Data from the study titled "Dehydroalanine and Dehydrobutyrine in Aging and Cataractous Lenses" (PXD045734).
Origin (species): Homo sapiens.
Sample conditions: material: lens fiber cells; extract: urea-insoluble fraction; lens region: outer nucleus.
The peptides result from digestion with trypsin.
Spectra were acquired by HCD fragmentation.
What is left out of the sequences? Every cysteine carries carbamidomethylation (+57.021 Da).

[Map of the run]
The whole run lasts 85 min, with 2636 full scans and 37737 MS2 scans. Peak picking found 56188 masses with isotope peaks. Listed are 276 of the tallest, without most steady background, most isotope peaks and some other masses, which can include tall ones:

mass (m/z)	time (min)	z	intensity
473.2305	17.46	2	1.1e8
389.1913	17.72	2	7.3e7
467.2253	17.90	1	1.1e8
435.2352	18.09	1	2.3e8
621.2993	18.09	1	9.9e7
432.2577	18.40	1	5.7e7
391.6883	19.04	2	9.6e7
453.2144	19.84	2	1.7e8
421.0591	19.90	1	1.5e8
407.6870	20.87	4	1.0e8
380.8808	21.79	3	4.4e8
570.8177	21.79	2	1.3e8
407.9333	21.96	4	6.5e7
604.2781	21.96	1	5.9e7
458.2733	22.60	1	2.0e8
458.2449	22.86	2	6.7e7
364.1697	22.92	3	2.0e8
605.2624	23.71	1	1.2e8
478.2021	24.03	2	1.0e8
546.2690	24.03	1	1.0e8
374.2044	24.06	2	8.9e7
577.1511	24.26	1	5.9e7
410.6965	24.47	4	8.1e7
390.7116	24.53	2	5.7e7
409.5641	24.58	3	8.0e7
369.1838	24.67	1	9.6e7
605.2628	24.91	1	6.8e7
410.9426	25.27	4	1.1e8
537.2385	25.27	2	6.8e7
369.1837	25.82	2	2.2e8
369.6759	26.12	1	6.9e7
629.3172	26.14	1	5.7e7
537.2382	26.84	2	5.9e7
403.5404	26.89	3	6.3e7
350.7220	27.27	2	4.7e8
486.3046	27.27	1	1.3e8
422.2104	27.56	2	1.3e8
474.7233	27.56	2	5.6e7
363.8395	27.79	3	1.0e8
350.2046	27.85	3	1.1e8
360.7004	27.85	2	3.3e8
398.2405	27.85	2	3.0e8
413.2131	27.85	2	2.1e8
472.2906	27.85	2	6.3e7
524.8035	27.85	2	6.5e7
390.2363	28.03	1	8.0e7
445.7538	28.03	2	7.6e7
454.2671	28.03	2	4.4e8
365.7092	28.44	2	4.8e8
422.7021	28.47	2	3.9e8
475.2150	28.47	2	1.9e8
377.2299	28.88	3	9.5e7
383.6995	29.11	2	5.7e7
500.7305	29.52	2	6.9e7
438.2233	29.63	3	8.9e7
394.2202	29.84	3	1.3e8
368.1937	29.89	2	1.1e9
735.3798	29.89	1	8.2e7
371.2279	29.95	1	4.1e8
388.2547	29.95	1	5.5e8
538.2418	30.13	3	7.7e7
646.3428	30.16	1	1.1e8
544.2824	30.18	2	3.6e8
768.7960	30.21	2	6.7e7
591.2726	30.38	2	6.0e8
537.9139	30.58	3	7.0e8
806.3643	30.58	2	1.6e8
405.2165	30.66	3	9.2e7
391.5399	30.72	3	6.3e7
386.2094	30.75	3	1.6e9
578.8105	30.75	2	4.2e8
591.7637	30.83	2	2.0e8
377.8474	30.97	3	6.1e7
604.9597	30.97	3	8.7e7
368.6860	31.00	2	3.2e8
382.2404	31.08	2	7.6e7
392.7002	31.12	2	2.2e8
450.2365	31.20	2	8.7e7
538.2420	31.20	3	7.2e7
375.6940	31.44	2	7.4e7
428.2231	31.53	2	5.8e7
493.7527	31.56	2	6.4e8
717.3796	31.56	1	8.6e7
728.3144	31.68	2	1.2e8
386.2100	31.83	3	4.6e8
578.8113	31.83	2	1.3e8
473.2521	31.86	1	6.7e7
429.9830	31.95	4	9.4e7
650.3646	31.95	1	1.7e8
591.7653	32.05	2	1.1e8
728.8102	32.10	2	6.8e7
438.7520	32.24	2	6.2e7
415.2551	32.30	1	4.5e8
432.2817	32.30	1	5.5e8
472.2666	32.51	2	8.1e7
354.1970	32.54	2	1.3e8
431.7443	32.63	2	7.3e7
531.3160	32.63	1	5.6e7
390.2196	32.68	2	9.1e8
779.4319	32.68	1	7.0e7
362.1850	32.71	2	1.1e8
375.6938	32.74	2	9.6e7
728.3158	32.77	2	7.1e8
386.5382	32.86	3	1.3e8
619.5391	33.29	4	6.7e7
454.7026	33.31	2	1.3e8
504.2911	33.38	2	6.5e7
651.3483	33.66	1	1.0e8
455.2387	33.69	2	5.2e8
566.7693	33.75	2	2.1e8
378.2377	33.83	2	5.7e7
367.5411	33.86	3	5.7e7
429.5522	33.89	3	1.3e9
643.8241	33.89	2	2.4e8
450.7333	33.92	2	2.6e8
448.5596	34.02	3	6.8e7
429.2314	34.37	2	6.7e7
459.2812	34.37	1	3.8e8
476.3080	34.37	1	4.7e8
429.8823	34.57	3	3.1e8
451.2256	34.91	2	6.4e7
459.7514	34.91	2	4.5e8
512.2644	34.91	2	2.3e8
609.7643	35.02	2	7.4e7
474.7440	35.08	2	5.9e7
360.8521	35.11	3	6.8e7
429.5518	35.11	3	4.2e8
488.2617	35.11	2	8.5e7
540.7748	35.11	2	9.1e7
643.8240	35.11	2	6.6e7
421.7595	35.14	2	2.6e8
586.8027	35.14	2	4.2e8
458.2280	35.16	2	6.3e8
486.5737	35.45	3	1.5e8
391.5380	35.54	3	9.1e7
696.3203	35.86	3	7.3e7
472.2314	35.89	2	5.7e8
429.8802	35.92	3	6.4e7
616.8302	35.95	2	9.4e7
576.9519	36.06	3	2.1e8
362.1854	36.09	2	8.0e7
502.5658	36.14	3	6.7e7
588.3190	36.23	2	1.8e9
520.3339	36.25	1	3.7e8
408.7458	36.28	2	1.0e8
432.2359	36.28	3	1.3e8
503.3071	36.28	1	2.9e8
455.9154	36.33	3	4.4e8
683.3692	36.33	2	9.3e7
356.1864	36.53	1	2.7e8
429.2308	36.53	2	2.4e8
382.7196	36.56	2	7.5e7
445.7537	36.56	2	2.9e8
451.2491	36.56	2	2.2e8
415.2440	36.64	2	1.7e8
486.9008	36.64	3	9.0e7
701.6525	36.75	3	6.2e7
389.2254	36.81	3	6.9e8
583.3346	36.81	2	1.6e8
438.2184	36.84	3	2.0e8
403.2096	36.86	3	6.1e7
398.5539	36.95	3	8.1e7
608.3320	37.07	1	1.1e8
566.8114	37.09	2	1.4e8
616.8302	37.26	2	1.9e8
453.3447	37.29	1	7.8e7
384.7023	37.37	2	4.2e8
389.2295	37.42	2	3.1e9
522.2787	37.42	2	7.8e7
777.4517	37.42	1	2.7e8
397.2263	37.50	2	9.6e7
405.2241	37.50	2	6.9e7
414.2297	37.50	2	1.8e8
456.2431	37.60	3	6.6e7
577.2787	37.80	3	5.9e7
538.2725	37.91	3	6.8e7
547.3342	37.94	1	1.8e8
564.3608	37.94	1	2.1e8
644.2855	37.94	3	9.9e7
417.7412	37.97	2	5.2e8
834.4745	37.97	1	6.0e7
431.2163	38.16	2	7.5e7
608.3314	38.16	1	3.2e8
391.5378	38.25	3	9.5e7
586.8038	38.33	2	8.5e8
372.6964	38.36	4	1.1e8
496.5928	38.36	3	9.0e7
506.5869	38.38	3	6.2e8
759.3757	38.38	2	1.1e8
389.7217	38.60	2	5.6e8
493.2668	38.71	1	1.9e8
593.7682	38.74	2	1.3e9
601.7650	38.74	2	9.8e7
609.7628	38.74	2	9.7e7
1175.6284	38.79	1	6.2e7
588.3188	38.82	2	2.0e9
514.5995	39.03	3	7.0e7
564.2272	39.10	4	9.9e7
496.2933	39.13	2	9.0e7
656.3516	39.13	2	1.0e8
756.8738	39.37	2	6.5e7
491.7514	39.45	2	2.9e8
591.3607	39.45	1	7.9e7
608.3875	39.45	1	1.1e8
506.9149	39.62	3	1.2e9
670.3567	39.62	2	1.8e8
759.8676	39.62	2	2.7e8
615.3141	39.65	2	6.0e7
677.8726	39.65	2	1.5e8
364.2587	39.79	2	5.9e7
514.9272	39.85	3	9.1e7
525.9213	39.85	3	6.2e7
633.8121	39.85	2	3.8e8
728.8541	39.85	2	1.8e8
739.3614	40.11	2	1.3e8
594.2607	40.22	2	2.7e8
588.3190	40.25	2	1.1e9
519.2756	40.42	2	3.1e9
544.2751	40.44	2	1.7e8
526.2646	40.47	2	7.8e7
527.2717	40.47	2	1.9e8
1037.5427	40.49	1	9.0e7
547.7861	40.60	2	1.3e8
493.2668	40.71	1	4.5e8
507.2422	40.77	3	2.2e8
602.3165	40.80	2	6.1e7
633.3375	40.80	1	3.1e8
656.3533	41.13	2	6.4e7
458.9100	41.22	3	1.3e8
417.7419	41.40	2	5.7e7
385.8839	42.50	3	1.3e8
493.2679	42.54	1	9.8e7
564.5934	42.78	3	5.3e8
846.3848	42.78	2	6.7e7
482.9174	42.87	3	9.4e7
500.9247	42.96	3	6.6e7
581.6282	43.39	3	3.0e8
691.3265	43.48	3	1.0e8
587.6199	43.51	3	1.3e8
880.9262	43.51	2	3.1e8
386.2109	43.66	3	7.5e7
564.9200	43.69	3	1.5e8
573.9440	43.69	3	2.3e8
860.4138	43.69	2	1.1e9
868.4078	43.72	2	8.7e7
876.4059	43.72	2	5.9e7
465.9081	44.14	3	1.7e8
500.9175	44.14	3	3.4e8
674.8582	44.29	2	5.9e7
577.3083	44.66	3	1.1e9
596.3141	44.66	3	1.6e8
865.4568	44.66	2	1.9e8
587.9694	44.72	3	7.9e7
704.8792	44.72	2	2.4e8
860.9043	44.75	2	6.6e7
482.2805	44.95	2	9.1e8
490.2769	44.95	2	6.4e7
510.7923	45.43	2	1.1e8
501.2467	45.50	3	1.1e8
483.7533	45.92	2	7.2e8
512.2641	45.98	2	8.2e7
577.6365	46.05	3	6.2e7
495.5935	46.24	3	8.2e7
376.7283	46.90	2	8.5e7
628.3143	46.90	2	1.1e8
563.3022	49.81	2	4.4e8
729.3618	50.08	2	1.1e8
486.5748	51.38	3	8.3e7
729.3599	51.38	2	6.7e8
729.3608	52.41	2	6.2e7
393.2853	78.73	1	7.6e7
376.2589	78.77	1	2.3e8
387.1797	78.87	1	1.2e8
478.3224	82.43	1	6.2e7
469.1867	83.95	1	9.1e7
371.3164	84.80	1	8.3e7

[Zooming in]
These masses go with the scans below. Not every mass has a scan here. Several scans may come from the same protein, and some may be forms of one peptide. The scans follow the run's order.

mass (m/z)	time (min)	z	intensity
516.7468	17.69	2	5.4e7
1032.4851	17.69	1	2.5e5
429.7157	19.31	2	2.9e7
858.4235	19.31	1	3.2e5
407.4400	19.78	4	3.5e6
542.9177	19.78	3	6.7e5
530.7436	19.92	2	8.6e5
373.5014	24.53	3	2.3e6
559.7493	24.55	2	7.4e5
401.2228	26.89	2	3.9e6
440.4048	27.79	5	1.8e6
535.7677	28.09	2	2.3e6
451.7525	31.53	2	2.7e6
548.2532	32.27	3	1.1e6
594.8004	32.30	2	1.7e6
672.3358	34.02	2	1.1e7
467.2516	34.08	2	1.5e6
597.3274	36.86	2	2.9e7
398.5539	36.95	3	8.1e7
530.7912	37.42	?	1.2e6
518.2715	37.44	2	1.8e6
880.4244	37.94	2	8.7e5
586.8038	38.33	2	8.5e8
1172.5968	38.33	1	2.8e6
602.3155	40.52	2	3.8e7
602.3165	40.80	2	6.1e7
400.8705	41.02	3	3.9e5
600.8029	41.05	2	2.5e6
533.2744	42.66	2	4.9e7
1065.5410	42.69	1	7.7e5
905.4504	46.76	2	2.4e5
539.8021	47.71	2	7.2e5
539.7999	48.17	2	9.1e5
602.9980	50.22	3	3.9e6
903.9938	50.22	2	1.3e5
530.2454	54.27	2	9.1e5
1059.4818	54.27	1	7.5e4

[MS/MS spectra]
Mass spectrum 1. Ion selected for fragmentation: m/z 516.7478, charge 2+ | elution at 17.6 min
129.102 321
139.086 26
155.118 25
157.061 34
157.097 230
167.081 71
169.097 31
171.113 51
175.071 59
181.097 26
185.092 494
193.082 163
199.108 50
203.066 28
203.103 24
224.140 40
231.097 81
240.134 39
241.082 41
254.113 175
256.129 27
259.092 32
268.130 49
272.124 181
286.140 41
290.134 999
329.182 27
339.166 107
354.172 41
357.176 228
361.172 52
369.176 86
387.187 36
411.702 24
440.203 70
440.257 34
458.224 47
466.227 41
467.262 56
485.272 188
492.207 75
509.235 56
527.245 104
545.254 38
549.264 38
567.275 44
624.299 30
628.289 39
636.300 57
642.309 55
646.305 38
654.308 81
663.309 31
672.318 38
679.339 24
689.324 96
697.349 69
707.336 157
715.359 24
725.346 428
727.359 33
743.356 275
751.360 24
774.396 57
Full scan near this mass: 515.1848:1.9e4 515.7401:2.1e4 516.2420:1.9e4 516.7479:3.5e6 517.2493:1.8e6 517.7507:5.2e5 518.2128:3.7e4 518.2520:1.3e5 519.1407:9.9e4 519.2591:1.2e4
Interpretation: EEKPTSAPSS (very high)
From: Alpha-crystallin A chain (CRYAA, P02489)
Peaks accounted for: 193.082: y2, 290.134: y3, 361.172: y4, 646.305: y7, 774.396: y8, 259.092: b2, 387.187: b3, 672.318: b6, 743.356: b7, 175.071: y2-H2O, 272.124: y3-H2O, 628.289: y7-H2O, 241.082: b2-H2O, 369.176: b3-H2O, 466.227: b4-H2O, 567.275: b5-H2O, 654.308: b6-H2O, 725.346: b7-H2O, 411.702: b8-H2O^2, 231.097: a2, 715.359: a7, 157.097: internal PS-CO, 167.081: internal PS-H2O, 169.097: internal AP, 171.113: internal PT-CO, 181.097: internal PT-H2O, 185.092: internal PS, 199.108: internal PT, 256.129: internal SAP, 268.130: internal PTS-H2O, 286.140: internal PTS, 357.176: internal PTSA

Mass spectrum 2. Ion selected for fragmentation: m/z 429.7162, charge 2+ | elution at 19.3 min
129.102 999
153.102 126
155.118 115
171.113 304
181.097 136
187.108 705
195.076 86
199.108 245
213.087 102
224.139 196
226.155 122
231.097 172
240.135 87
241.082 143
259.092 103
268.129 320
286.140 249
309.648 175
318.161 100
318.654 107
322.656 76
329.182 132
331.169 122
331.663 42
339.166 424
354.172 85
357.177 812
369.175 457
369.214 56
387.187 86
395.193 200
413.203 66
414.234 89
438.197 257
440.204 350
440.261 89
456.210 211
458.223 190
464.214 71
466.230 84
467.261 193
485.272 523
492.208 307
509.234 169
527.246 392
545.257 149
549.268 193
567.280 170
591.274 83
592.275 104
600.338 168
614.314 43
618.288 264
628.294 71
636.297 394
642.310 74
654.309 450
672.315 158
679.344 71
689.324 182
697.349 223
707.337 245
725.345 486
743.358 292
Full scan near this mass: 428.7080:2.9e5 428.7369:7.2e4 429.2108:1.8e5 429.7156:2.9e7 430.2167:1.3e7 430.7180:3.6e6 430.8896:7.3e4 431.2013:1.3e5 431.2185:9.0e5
Against scan 1, this peptide measures about 174.06 Da lighter. The peaks in common include that scan's b2, b3, b6 and b7. Shifted by that mass: that scan's y4 to 187.108 (y2 here), y8 to 600.338 (y6 here).
Interpretation: EEKPTSAP (high)
From: Alpha-crystallin A chain (CRYAA, P02489)
Peaks accounted for: 187.108: y2, 600.338: y6, 259.092: b2, 387.187: b3, 672.315: b6, 743.358: b7, 357.177: y4-H2O, 241.082: b2-H2O, 369.175: b3-H2O, 466.230: b4-H2O, 567.280: b5-H2O, 654.309: b6-H2O, 725.345: b7-H2O, 231.097: a2, 268.129: internal PTS-H2O, 286.140: internal PTS, 414.234: internal KPTS

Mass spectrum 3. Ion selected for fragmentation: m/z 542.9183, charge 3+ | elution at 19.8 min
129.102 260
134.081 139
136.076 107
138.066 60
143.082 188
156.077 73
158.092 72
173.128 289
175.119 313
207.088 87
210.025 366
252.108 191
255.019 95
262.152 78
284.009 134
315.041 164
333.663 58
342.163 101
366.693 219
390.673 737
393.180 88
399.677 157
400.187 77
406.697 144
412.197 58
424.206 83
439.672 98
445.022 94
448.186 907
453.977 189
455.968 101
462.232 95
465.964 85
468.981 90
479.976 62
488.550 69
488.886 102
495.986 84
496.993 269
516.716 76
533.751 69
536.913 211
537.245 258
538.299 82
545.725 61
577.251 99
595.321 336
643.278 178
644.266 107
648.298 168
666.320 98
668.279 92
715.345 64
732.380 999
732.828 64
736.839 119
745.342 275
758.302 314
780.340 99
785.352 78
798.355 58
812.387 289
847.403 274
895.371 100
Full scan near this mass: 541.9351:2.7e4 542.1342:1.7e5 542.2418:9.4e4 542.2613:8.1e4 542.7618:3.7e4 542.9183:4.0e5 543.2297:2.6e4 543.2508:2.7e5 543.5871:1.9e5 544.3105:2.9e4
Interpretation: HNERQDDHGYISR (very high)
From: Alpha-crystallin A chain (CRYAA, P02489)
Peaks accounted for: 175.119: y1, 262.152: y2, 538.299: y4, 595.321: y5, 732.380: y6, 366.693: y6^2, 847.403: y7, 424.206: y7^2, 745.342: y12^2, 252.108: b2, 780.340: b6, 390.673: b6^2, 895.371: b7, 448.186: b7^2, 516.716: b8^2, 158.092: y1-NH3, 715.345: y6-NH3, 439.672: b7-NH3^2, 536.913: prec-H2O^3, 136.076: immonium Y, 537.245: prec-H2O^3 M+1

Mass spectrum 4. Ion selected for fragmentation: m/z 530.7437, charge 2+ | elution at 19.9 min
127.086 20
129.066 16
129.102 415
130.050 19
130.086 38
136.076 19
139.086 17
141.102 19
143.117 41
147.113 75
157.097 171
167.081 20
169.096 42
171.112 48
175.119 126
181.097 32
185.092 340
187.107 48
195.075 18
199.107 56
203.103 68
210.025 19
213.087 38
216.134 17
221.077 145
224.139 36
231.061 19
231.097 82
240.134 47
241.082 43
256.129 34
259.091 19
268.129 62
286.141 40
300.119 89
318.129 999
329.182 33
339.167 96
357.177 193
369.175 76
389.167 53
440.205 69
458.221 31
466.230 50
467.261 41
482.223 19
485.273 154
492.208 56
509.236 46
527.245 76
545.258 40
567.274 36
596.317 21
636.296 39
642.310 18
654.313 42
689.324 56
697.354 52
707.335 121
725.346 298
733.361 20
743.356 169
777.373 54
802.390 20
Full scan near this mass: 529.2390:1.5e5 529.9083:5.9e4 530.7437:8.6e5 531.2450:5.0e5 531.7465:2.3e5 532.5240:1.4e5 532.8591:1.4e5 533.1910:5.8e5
Interpretation: EEKPTSAPSS[Formyl] (low) / EEKPTSAPS[Formyl]S (low)
From: Alpha-crystallin A chain (CRYAA, P02489)
Peaks accounted for (top candidate): 221.077: y2, 318.129: y3, 389.167: y4, 802.390: y8, 466.230: y9^2, 259.091: b2, 743.356: b7, 300.119: y3-H2O, 241.082: b2-H2O, 369.175: b3-H2O, 567.274: b5-H2O, 654.313: b6-H2O, 725.346: b7-H2O, 231.097: a2, 256.129: internal SAP, 268.129: internal PTS-H2O, 286.141: internal PTS, 357.177: internal PTSA

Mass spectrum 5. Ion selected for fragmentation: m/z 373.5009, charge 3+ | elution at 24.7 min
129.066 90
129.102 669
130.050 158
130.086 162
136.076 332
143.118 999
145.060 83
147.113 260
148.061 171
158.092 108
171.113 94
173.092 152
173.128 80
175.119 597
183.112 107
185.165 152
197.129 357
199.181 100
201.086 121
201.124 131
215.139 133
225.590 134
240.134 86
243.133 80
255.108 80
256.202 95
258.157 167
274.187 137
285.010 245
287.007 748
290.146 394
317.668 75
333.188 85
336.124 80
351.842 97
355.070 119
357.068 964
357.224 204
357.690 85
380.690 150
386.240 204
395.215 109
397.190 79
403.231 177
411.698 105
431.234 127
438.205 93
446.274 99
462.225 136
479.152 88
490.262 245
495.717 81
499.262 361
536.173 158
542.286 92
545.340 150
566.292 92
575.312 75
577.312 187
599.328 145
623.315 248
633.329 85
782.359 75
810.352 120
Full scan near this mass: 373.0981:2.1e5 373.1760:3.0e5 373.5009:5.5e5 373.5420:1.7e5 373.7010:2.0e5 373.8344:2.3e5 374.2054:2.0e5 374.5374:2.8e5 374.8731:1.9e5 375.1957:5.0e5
Interpretation: QDDHGYIS[Formyl]R (high)
From: Alpha-crystallin A chain (CRYAA, P02489)
Peaks accounted for: 175.119: y1, 290.146: y2, 403.231: y3, 566.292: y4, 623.315: y5, 380.690: y6^2, 438.205: y7^2, 495.717: y8^2, 158.092: y1-NH3, 479.152: b4-NH3, 536.173: b5-NH3, 136.076: immonium Y

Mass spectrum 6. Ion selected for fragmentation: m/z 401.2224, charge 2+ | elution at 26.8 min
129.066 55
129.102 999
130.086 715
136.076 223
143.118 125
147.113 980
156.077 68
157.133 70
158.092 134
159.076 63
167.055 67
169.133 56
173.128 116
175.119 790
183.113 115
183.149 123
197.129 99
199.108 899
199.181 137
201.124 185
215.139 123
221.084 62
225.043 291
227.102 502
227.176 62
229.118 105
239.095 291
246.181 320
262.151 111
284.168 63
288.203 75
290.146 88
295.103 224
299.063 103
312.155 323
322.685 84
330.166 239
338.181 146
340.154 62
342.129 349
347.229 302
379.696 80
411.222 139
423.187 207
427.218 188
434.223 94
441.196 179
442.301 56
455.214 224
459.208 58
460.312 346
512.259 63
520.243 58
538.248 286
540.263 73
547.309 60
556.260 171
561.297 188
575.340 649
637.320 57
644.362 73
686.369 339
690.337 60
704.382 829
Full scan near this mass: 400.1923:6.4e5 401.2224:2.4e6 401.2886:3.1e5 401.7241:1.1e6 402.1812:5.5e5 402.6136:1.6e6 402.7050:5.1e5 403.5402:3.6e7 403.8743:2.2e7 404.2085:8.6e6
Interpretation: PEDLTVK (very high)
From: Alpha-crystallin A chain (CRYAA, P02489) (or a close relative)
Peaks accounted for: 147.113: y1, 246.181: y2, 347.229: y3, 460.312: y4, 575.340: y5, 704.382: y6, 227.102: b2, 342.129: b3, 455.214: b4, 556.260: b5, 129.102: y1-H2O, 130.086: y1-NH3, 442.301: y4-H2O, 686.369: y6-H2O, 538.248: b5-H2O, 637.320: b6-H2O, 199.108: a2, 427.218: a4, 173.128: internal TV-CO, 183.113: internal TV-H2O, 197.129: internal LT-H2O, 201.124: internal TV, 215.139: internal LT, 229.118: internal DL, 312.155: internal DLT-H2O, 330.166: internal DLT, 459.208: internal EDLT

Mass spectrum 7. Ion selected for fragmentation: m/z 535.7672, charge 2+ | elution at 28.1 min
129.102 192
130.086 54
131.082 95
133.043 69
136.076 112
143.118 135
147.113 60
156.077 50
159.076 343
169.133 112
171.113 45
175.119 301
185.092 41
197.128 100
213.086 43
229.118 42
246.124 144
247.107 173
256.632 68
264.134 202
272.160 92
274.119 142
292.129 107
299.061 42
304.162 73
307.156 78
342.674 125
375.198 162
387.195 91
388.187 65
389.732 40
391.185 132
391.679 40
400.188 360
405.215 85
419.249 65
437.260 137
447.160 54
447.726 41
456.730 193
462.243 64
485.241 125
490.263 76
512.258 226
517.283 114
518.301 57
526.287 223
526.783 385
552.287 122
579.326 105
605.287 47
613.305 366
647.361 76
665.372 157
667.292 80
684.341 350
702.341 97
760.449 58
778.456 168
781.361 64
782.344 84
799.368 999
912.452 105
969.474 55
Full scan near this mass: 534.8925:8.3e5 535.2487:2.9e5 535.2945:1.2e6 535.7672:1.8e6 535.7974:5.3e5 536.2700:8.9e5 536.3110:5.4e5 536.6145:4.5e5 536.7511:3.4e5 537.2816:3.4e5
Interpretation: TGLDATHAER (very high)
From: Alpha-crystallin A chain (CRYAA, P02489)
Peaks accounted for: 175.119: y1, 304.162: y2, 375.198: y3, 512.258: y4, 613.305: y5, 307.156: y5^2, 684.341: y6, 342.674: y6^2, 799.368: y7, 400.188: y7^2, 912.452: y8, 456.730: y8^2, 969.474: y9, 485.241: y9^2, 159.076: b2, 272.160: b3, 781.361: y7-H2O, 782.344: y7-NH3, 391.185: y7-H2O^2, 391.679: y7-NH3^2, 447.726: y8-H2O^2, 131.082: a2, 143.118: internal GL-CO, 171.113: internal GL, 229.118: internal LD

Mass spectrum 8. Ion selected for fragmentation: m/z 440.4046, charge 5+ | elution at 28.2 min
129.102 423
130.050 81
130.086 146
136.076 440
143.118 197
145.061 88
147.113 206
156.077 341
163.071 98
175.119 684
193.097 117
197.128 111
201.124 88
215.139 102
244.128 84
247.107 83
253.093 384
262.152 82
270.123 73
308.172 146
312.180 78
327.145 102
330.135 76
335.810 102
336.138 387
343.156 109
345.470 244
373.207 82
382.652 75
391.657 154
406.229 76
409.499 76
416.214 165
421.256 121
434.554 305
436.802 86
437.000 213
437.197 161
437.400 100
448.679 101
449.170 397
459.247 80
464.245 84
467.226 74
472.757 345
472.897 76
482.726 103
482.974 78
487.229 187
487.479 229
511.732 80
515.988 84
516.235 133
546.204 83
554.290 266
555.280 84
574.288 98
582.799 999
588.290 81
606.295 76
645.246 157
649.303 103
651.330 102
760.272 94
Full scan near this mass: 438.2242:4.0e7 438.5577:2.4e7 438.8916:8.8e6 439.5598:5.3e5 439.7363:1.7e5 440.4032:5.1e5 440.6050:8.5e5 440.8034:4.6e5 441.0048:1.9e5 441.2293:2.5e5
Interpretation: HN[Deamidated]ERQ[Deamidated]DDHGYISREFHR (moderate) / HN[Deamidated]ERQDDHGYISREFHR isolated at M+1 (very low)
From: Alpha-crystallin A chain (CRYAA, P02489)
Peaks accounted for (top candidate): 175.119: y1, 312.180: y2, 459.247: y3, 588.290: y4, 416.214: y6^2, 472.757: y7^2, 554.290: y8^2, 582.799: y9^2, 651.330: y10^2, 434.554: y10^3, 472.897: y11^3, 649.303: y15^3, 253.093: b2, 391.657: b6^2, 449.170: b7^2, 345.470: b8^3, 464.245: y7-NH3^2, 574.288: y9-NH3^2, 382.652: b6-H2O^2, 436.802: prec-H2O^5, 437.000: prec-NH3^5, 201.124: internal IS, 136.076: immonium Y, 437.197: prec-NH3^5 M+1, 437.400: prec-NH3^5 M+2

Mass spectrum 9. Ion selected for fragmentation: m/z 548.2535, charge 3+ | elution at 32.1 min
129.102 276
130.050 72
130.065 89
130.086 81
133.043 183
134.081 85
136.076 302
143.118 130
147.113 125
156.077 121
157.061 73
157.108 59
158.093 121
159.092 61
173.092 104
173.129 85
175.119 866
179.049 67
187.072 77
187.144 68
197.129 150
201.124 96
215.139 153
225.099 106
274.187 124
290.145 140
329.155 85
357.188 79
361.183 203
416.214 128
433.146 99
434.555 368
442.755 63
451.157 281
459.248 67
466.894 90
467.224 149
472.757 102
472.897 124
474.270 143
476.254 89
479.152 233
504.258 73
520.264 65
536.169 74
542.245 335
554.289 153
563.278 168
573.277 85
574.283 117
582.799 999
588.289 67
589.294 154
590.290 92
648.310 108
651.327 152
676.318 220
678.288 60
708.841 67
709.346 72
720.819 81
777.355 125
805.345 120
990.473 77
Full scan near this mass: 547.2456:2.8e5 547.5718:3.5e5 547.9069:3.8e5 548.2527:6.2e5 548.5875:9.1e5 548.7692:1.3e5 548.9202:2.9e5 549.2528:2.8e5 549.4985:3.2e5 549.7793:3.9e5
Interpretation: [Gln->pyro-Glu]-QDDHGYISREFHR (very high)
From: Alpha-crystallin A chain (CRYAA, P02489)
Peaks accounted for: 175.119: y1, 459.248: y3, 588.289: y4, 416.214: y6^2, 472.757: y7^2, 554.289: y8^2, 582.799: y9^2, 651.327: y10^2, 434.555: y10^3, 708.841: y11^2, 472.897: y11^3, 479.152: b4, 536.169: b5, 157.108: y1-H2O, 158.093: y1-NH3, 574.283: y9-NH3^2, 451.157: a4, 542.245: prec-H2O^3, 136.076: immonium Y, 709.346: y11^2 M+1

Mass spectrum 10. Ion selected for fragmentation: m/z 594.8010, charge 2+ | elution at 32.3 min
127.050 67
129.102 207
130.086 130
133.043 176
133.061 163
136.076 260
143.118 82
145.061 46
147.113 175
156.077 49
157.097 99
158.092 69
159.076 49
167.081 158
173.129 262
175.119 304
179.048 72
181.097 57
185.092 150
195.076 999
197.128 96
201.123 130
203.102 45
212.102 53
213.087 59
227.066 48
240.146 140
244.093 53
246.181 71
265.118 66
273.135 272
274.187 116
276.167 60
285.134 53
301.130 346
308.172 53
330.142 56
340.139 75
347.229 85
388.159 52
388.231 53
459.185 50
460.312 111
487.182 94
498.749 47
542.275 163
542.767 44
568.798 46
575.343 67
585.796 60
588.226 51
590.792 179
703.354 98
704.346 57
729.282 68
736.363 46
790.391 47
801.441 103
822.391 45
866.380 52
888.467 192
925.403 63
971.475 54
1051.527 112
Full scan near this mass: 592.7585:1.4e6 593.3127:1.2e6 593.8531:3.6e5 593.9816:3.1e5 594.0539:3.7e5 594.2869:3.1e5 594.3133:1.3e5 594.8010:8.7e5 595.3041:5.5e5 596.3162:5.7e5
Against scan 6, the neutral mass is about 387.16 Da heavier. Recurring here: scan 6's y1, y2, y3, y4 and y5. Shifted by that mass: that scan's b3 to 729.282 (b6 here).
Interpretation: H[Oxidation]FSPEDLTVK (low)
From: Alpha-crystallin A chain (CRYAA, P02489), if the peptide is right
Peaks accounted for: 147.113: y1, 246.181: y2, 347.229: y3, 460.312: y4, 575.343: y5, 801.441: y7, 888.467: y8, 301.130: b2, 388.159: b3, 729.282: b6, 129.102: y1-H2O, 130.086: y1-NH3, 925.403: b8-H2O, 273.135: a2, 585.796: prec-H2O^2

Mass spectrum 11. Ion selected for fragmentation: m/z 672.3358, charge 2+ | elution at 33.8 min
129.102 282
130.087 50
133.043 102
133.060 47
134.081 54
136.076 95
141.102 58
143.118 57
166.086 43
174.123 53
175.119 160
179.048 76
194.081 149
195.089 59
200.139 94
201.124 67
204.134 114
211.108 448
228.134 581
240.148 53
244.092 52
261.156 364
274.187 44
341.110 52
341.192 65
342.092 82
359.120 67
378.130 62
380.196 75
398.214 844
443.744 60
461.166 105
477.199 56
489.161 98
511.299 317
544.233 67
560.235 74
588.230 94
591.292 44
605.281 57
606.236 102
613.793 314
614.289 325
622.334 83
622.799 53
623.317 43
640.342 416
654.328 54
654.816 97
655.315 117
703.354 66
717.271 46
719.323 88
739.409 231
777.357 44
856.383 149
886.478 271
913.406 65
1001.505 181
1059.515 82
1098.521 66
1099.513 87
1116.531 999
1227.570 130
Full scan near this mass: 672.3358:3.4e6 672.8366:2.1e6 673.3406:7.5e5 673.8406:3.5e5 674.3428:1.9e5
Interpretation: unassigned

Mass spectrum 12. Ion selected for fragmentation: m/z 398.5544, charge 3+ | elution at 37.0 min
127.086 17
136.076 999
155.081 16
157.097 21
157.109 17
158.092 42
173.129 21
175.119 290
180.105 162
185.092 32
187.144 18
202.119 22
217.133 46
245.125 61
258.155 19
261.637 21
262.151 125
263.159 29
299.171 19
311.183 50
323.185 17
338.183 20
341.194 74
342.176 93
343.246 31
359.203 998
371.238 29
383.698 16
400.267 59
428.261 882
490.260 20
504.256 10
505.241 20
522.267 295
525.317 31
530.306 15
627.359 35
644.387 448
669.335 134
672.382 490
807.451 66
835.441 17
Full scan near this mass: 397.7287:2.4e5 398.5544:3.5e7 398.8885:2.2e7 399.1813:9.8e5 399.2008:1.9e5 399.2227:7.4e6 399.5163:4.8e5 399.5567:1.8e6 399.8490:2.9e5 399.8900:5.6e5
Interpretation: RTLGPFYPSR (very high)
From: Alpha-crystallin A chain (CRYAA, P02489)
Peaks accounted for: 175.119: y1, 262.151: y2, 359.203: y3, 180.105: y3^2, 522.267: y4, 261.637: y4^2, 669.335: y5, 383.698: y6^2, 258.155: b2, 371.238: b3, 428.261: b4, 525.317: b5, 263.159: b5^2, 672.382: b6, 835.441: b7, 157.109: y1-H2O, 158.092: y1-NH3, 245.125: y2-NH3, 341.194: y3-H2O, 342.176: y3-NH3, 504.256: y4-H2O, 505.241: y4-NH3, 343.246: a3, 400.267: a4, 644.387: a6, 807.451: a7, 127.086: internal GP-CO, 155.081: internal GP, 157.097: internal PS-CO, 185.092: internal PS, 136.076: immonium Y

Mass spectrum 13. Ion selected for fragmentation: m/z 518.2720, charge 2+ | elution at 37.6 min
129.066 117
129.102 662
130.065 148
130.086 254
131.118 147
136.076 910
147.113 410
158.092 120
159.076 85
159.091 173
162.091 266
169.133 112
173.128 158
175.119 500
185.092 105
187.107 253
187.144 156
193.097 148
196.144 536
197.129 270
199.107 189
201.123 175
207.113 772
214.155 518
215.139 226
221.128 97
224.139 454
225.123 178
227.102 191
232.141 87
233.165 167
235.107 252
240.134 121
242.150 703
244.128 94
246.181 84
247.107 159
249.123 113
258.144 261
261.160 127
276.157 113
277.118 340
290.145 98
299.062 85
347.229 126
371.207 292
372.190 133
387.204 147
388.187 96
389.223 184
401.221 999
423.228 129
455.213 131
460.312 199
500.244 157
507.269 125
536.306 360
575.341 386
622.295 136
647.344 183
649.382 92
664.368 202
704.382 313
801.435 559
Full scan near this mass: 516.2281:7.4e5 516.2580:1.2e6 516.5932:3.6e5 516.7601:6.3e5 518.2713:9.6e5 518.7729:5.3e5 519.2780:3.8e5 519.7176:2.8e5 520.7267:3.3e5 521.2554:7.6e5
Against scan 6, this peptide measures about 234.10 Da heavier. Recurring here: scan 6's y1, y2, y3, y4, y5 and y6.
Interpretation: FSPEDLTVK (very high)
From: Alpha-crystallin A chain (CRYAA, P02489)
Peaks accounted for: 147.113: y1, 246.181: y2, 347.229: y3, 460.312: y4, 575.341: y5, 704.382: y6, 801.435: y7, 401.221: y7^2, 235.107: b2, 129.102: y1-H2O, 130.086: y1-NH3, 207.113: a2, 455.213: internal PEDL

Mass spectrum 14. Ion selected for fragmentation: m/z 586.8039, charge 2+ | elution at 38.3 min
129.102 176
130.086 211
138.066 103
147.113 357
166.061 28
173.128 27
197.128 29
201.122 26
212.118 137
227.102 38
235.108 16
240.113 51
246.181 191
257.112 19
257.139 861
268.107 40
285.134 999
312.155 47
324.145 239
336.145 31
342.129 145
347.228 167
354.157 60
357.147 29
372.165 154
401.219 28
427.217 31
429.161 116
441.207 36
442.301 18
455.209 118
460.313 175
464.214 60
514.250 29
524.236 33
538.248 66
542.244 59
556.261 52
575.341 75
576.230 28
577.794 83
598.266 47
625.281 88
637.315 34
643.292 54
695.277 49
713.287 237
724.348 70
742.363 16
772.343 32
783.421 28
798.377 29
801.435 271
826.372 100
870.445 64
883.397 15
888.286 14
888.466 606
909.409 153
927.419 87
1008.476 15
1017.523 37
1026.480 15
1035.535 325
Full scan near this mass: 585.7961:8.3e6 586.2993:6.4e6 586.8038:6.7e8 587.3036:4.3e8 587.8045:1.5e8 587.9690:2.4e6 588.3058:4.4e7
Relative to scan 13, the neutral mass is about 137.06 Da heavier. The peaks in common include that scan's y1, y2, y3, y4, y5, y7 and y7^2. Shifted by that mass: scan 13's b2 to 372.165 (b3 here).
Interpretation: HFSPEDLTVK (very high)
From: Alpha-crystallin A chain (CRYAA, P02489)
Peaks accounted for: 147.113: y1, 246.181: y2, 347.228: y3, 460.313: y4, 575.341: y5, 801.435: y7, 401.219: y7^2, 888.466: y8, 1035.535: y9, 285.134: b2, 372.165: b3, 598.266: b5, 713.287: b6, 357.147: b6^2, 826.372: b7, 927.419: b8, 464.214: b8^2, 1026.480: b9, 129.102: y1-H2O, 130.086: y1-NH3, 442.301: y4-H2O, 783.421: y7-H2O, 1017.523: y9-H2O, 354.157: b3-H2O, 695.277: b6-H2O, 909.409: b8-H2O, 455.209: b8-H2O^2, 1008.476: b9-H2O, 257.139: a2, 798.377: a7, 577.794: prec-H2O^2, 173.128: internal TV-CO, 201.122: internal TV, 227.102: internal PE, 235.108: internal FS, 342.129: internal PED, 429.161: internal SPED, 556.261: internal PEDLT

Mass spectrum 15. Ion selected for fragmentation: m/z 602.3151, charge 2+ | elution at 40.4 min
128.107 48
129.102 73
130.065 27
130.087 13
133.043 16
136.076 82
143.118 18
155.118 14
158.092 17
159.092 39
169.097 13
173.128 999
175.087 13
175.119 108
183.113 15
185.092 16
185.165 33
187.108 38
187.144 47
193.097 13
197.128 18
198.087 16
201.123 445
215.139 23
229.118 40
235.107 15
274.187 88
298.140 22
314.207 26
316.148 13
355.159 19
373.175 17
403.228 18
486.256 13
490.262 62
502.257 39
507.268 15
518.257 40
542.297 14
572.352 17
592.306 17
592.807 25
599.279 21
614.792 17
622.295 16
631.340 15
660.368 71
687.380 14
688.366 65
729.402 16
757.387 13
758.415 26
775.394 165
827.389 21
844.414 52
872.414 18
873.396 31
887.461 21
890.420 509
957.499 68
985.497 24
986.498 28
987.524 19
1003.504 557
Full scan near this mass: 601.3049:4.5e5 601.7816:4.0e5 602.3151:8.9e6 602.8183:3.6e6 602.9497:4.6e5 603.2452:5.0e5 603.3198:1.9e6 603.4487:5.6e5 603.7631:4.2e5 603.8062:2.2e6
Interpretation: TVLDSGIS[Formyl]EVR (moderate) / TVLDS[Formyl]GISEVR (very low)
From: Alpha-crystallin A chain (CRYAA, P02489)
Peaks accounted for (top candidate): 175.119: y1, 274.187: y2, 403.228: y3, 518.257: y4, 631.340: y5, 688.366: y6, 775.394: y7, 890.420: y8, 1003.504: y9, 502.257: y9^2, 201.123: b2, 314.207: b3, 158.092: y1-NH3, 757.387: y7-H2O, 872.414: y8-H2O, 873.396: y8-NH3, 985.497: y9-H2O, 183.113: b2-H2O, 173.128: a2, 229.118: internal LD, 298.140: internal LDS-H2O, 316.148: internal LDS, 986.498: y9-H2O M+1

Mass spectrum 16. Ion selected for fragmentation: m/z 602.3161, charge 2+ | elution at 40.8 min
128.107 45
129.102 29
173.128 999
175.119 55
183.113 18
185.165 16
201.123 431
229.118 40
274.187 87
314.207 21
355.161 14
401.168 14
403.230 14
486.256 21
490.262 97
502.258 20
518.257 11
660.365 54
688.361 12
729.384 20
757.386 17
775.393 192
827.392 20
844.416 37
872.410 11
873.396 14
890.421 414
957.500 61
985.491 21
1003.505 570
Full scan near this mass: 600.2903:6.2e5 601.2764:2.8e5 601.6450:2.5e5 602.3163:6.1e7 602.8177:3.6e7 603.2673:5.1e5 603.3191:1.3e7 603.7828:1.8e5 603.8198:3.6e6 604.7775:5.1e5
Interpretation: TVLDS[Formyl]GISEVR (moderate) / TVLDSGIS[Formyl]EVR (very low)
From: Alpha-crystallin A chain (CRYAA, P02489)
Peaks accounted for (top candidate): 175.119: y1, 274.187: y2, 403.230: y3, 490.262: y4, 660.365: y6, 775.393: y7, 890.421: y8, 1003.505: y9, 502.258: y9^2, 201.123: b2, 314.207: b3, 757.386: y7-H2O, 872.410: y8-H2O, 873.396: y8-NH3, 985.491: y9-H2O, 183.113: b2-H2O, 173.128: a2, 229.118: internal LD, 401.168: internal LDS[Formyl]G

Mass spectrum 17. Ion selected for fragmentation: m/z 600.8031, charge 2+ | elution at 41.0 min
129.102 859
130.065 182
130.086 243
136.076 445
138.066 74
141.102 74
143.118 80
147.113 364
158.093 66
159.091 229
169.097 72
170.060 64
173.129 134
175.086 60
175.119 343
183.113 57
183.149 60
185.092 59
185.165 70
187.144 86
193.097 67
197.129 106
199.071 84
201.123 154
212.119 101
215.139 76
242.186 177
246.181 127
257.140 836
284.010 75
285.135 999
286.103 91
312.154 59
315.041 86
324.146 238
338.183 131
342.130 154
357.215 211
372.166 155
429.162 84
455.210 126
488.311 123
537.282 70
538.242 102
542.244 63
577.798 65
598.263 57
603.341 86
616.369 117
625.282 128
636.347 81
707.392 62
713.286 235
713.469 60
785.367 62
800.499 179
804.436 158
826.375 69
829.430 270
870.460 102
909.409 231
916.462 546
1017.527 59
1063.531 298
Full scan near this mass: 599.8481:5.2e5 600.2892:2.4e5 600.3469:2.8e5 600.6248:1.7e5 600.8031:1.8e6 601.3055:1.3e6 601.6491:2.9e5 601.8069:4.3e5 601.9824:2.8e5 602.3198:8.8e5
Against scan 14, the neutral mass is about 28.00 Da heavier. The peaks in common include scan 14's b2, b3, b5, b6, b7, y1 and y2. Shifted by that mass: scan 14's y4 to 488.311, y5 to 603.341, y7 to 829.430, y8 to 916.462, y9 to 1063.531.
Interpretation: HFSPEDLT[Formyl]VK (high)
From: Alpha-crystallin A chain (CRYAA, P02489)
Peaks accounted for: 147.113: y1, 246.181: y2, 488.311: y4, 603.341: y5, 829.430: y7, 916.462: y8, 1063.531: y9, 285.135: b2, 372.166: b3, 598.263: b5, 713.286: b6, 826.375: b7, 129.102: y1-H2O, 130.086: y1-NH3, 357.215: y3-H2O, 257.140: a2, 185.092: internal SP, 342.130: internal PED, 429.162: internal SPED, 455.210: internal PEDL

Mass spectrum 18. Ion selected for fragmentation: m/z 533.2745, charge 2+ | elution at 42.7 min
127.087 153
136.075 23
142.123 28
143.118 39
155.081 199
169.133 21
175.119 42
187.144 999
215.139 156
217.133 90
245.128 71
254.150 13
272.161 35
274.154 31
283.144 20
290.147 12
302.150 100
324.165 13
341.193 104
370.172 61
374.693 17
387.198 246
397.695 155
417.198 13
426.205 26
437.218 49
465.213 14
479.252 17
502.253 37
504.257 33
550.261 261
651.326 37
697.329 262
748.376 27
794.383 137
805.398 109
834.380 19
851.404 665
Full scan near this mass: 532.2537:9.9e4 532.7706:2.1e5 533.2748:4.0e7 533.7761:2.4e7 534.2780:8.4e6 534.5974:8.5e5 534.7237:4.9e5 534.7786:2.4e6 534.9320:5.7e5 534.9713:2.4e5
Interpretation: TLGPFYPS[Formyl]R (high)
From: Alpha-crystallin A chain (CRYAA, P02489)
Peaks accounted for: 175.119: y1, 290.147: y2, 387.198: y3, 550.261: y4, 697.329: y5, 794.383: y6, 397.695: y6^2, 851.404: y7, 426.205: y7^2, 215.139: b2, 272.161: b3, 370.172: y3-NH3, 834.380: y7-NH3, 417.198: y7-H2O^2, 254.150: b3-H2O, 187.144: a2, 127.087: internal GP-CO, 155.081: internal GP, 217.133: internal PF-CO, 245.128: internal PF, 302.150: internal GPF, 465.213: internal GPFY, 136.075: immonium Y

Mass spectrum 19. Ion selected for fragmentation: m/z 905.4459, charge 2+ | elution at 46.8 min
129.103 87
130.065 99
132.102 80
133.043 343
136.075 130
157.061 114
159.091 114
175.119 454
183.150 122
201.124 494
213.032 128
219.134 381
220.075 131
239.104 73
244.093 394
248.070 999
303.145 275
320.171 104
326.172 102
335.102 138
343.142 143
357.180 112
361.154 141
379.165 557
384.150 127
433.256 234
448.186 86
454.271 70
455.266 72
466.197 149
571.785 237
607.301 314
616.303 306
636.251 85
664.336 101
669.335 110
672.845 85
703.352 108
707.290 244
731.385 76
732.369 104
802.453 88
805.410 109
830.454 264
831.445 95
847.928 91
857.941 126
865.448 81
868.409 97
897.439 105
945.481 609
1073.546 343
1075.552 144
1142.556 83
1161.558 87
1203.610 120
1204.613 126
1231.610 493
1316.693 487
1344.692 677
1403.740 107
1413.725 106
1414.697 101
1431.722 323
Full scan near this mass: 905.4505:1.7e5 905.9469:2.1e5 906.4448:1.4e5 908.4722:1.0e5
Interpretation: YRLPSNVDQSALSCSL (very high)
From: Alpha-crystallin A chain (CRYAA, P02489)
Peaks accounted for: 132.102: y1, 219.134: y2, 379.165: y3, 466.197: y4, 320.171: b2, 433.256: b3, 731.385: b6, 830.454: b7, 945.481: b8, 1073.546: b9, 1231.610: b11, 616.303: b11^2, 1344.692: b12, 672.845: b12^2, 1431.722: b13, 201.124: y2-H2O, 361.154: y3-H2O, 448.186: y4-H2O, 303.145: b2-NH3, 1142.556: b10-H2O, 571.785: b10-H2O^2, 607.301: b11-H2O^2, 664.336: b12-NH3^2, 1413.725: b13-H2O, 1414.697: b13-NH3, 802.453: a7, 1203.610: a11, 1316.693: a12, 220.075: internal SC-CO, 244.093: internal DQ, 248.070: internal SC, 335.102: internal SCS, 133.043: immonium C(cam), 136.075: immonium Y, 1204.613: a11 M+1

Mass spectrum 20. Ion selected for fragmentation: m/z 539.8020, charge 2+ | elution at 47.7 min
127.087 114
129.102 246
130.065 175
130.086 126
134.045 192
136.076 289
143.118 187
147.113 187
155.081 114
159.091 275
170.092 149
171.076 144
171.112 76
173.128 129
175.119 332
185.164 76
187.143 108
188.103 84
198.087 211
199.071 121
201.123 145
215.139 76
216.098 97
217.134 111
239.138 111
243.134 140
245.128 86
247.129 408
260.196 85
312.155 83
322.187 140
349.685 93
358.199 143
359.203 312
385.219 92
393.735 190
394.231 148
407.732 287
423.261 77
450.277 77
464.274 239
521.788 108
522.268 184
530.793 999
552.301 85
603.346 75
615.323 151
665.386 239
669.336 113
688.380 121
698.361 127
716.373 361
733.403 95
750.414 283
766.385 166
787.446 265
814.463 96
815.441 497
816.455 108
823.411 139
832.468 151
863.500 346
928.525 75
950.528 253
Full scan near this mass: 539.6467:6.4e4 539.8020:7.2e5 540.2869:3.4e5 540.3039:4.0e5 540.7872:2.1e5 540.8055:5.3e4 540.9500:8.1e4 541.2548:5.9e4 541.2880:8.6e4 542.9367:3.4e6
Interpretation: QSLFRTVLD (very high)
From: Alpha-crystallin A chain (CRYAA, P02489)
Peaks accounted for: 134.045: y1, 247.129: y2, 603.346: y5, 750.414: y6, 863.500: y7, 950.528: y8, 216.098: b2, 733.403: b6, 832.468: b7, 198.087: b2-H2O, 199.071: b2-NH3, 312.155: b3-NH3, 615.323: b5-NH3, 716.373: b6-NH3, 358.199: b6-H2O^2, 814.463: b7-H2O, 815.441: b7-NH3, 407.732: b7-H2O^2, 928.525: b8-NH3, 464.274: b8-H2O^2, 188.103: a2, 530.793: prec-H2O^2, 173.128: internal SL-CO, 201.123: internal SL

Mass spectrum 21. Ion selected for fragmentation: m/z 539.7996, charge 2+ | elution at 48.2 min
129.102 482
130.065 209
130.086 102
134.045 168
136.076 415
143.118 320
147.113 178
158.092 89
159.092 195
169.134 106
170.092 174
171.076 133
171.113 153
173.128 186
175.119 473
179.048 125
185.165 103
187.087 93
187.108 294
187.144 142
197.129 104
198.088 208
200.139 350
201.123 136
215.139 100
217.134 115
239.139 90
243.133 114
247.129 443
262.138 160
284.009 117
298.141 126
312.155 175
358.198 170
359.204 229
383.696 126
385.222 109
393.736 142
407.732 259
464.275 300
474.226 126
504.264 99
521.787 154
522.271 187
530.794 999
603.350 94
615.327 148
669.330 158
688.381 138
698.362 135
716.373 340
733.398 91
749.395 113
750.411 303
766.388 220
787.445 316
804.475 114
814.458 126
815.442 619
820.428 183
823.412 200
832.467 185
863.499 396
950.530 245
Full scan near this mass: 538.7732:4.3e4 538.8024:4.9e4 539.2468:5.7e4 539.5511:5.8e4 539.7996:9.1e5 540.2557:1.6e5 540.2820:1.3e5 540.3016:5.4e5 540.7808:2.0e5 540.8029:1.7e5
The same precursor as scan 20 and at about the same time. The peaks in common include that scan's b6, b7, y1, y2, y5, y6, y7 and y8.
Interpretation: QSLFRTVLD (very high)
From: Alpha-crystallin A chain (CRYAA, P02489)
Peaks accounted for: 134.045: y1, 247.129: y2, 603.350: y5, 750.411: y6, 863.499: y7, 950.530: y8, 733.398: b6, 832.467: b7, 198.088: b2-H2O, 312.155: b3-NH3, 615.327: b5-NH3, 716.373: b6-NH3, 358.198: b6-H2O^2, 814.458: b7-H2O, 815.442: b7-NH3, 407.732: b7-H2O^2, 464.275: b8-H2O^2, 804.475: a7, 530.794: prec-H2O^2

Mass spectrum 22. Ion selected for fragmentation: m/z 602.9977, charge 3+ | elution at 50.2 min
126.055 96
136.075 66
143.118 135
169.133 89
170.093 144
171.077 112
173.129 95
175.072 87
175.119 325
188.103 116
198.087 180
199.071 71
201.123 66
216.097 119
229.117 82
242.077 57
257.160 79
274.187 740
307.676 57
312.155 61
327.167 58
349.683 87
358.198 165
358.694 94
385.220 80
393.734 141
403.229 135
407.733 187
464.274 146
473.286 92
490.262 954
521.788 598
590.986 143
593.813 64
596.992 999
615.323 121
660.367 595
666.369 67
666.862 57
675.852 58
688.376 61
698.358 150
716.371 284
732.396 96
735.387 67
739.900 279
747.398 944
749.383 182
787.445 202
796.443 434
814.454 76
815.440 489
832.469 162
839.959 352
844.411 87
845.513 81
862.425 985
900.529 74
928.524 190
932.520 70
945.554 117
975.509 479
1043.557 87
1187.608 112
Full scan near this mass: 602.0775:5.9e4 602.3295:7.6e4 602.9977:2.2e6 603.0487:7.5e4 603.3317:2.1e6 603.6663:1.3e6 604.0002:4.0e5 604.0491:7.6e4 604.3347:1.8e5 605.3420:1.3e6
Relative to scan 20, the neutral mass is about 728.38 Da heavier. Shared peaks include scan 20's b2 and b7. Shifted by that mass: that scan's y1 to 862.425 (y8 here), y2 to 975.509 (y9 here).
Interpretation: QSLFRTVLDSGISEVR (very high)
From: Alpha-crystallin A chain (CRYAA, P02489)
Peaks accounted for: 175.119: y1, 274.187: y2, 403.229: y3, 490.262: y4, 660.367: y6, 747.398: y7, 862.425: y8, 975.509: y9, 666.369: y12^2, 739.900: y13^2, 796.443: y14^2, 839.959: y15^2, 216.097: b2, 832.469: b7, 945.554: b8, 257.160: y2-NH3, 385.220: y3-H2O, 844.411: y8-H2O, 787.445: y14-H2O^2, 198.087: b2-H2O, 199.071: b2-NH3, 312.155: b3-NH3, 615.323: b5-NH3, 307.676: b5-H2O^2, 716.371: b6-NH3, 358.198: b6-H2O^2, 814.454: b7-H2O, 815.440: b7-NH3, 407.733: b7-H2O^2, 928.524: b8-NH3, 464.274: b8-H2O^2, 1043.557: b9-NH3, 521.788: b9-H2O^2, 1187.608: b11-NH3, 593.813: b11-H2O^2, 188.103: a2, 596.992: prec-H2O^3, 173.129: internal SL-CO, 201.123: internal SL, 229.117: internal LD

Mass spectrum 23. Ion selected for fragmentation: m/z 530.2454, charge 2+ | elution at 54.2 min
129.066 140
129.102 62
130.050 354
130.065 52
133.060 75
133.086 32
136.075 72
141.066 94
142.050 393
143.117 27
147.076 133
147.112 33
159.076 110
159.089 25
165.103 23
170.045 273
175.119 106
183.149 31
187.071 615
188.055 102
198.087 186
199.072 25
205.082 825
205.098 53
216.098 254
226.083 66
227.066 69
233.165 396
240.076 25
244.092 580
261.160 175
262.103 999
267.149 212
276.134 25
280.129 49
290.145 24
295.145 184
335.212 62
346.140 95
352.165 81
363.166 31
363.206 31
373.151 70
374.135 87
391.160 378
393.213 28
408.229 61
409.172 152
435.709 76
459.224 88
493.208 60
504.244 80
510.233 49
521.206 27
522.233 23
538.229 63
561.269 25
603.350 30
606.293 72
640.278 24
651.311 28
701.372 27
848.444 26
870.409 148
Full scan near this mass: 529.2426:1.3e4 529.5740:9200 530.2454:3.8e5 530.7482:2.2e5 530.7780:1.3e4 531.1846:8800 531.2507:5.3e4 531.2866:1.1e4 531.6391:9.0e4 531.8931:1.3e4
Interpretation: LFDQFFGEG (very high)
From: Alpha-crystallin A chain (CRYAA, P02489)
Peaks accounted for: 205.082: y2, 262.103: y3, 409.172: y4, 261.160: b2, 504.244: b4, 651.311: b5, 187.071: y2-H2O, 244.092: y3-H2O, 391.160: y4-H2O, 538.229: y5-H2O, 233.165: a2, 205.098: internal FG, 267.149: internal FF-CO, 276.134: internal QF, 295.145: internal FF, 352.165: internal FFG

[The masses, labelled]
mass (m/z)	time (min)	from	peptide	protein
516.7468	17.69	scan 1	EEKPTSAPSS	CRYAA
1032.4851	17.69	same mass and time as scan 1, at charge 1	EEKPTSAPSS	CRYAA
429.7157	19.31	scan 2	EEKPTSAP	CRYAA
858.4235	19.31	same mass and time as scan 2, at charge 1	EEKPTSAP	CRYAA
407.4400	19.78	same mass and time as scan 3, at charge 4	HNERQDDHGYISR	CRYAA
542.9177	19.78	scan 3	HNERQDDHGYISR	CRYAA
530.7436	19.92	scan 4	EEKPTSAPSS[Formyl] (site uncertain)	CRYAA
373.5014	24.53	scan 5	QDDHGYIS[Formyl]R	CRYAA
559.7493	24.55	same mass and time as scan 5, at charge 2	QDDHGYIS[Formyl]R	CRYAA
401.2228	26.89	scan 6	PEDLTVK	CRYAA (or a close relative)
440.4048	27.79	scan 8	HN[Deamidated]ERQ[Deamidated]DDHGYISREFHR (uncertain)	CRYAA
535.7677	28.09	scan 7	TGLDATHAER	CRYAA
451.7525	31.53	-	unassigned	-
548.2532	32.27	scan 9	[Gln->pyro-Glu]-QDDHGYISREFHR	CRYAA
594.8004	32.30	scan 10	H[Oxidation]FSPEDLTVK (uncertain)	CRYAA, if the peptide is right
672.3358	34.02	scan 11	unassigned	-
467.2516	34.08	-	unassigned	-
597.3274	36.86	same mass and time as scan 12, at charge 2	RTLGPFYPSR	CRYAA
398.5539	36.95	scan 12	RTLGPFYPSR	CRYAA
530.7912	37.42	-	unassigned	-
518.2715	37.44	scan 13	FSPEDLTVK	CRYAA
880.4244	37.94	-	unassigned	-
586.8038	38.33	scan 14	HFSPEDLTVK	CRYAA
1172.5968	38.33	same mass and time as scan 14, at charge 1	HFSPEDLTVK	CRYAA
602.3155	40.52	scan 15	TVLDSGIS[Formyl]EVR (site uncertain)	CRYAA
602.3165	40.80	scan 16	TVLDS[Formyl]GISEVR (site uncertain)	CRYAA
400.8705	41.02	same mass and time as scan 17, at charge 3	HFSPEDLT[Formyl]VK	CRYAA
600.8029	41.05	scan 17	HFSPEDLT[Formyl]VK	CRYAA
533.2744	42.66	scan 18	TLGPFYPS[Formyl]R	CRYAA
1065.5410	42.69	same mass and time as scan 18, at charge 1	TLGPFYPS[Formyl]R	CRYAA
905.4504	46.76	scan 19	YRLPSNVDQSALSCSL	CRYAA
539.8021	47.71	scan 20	QSLFRTVLD	CRYAA
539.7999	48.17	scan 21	QSLFRTVLD	CRYAA
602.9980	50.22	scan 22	QSLFRTVLDSGISEVR	CRYAA
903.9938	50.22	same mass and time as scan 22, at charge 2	QSLFRTVLDSGISEVR	CRYAA
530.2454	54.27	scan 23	LFDQFFGEG	CRYAA
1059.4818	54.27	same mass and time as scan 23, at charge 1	LFDQFFGEG	CRYAA

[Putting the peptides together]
- Scans 1, 2, 3, 4, 5, 6, 7, 8, 9, 12, 13, 14, 15, 16, 17, 18, 19, 20, 21, 22 and 23: 17 peptides of Alpha-crystallin A chain (CRYAA, P02489). These scans cover residues 12-30, 50-65, 79-88, 100-116, 118-133, 148-157 and 164-173 of its 173 residues. 1 of the peptides could also come from a close relative. Scan 10 may belong here too.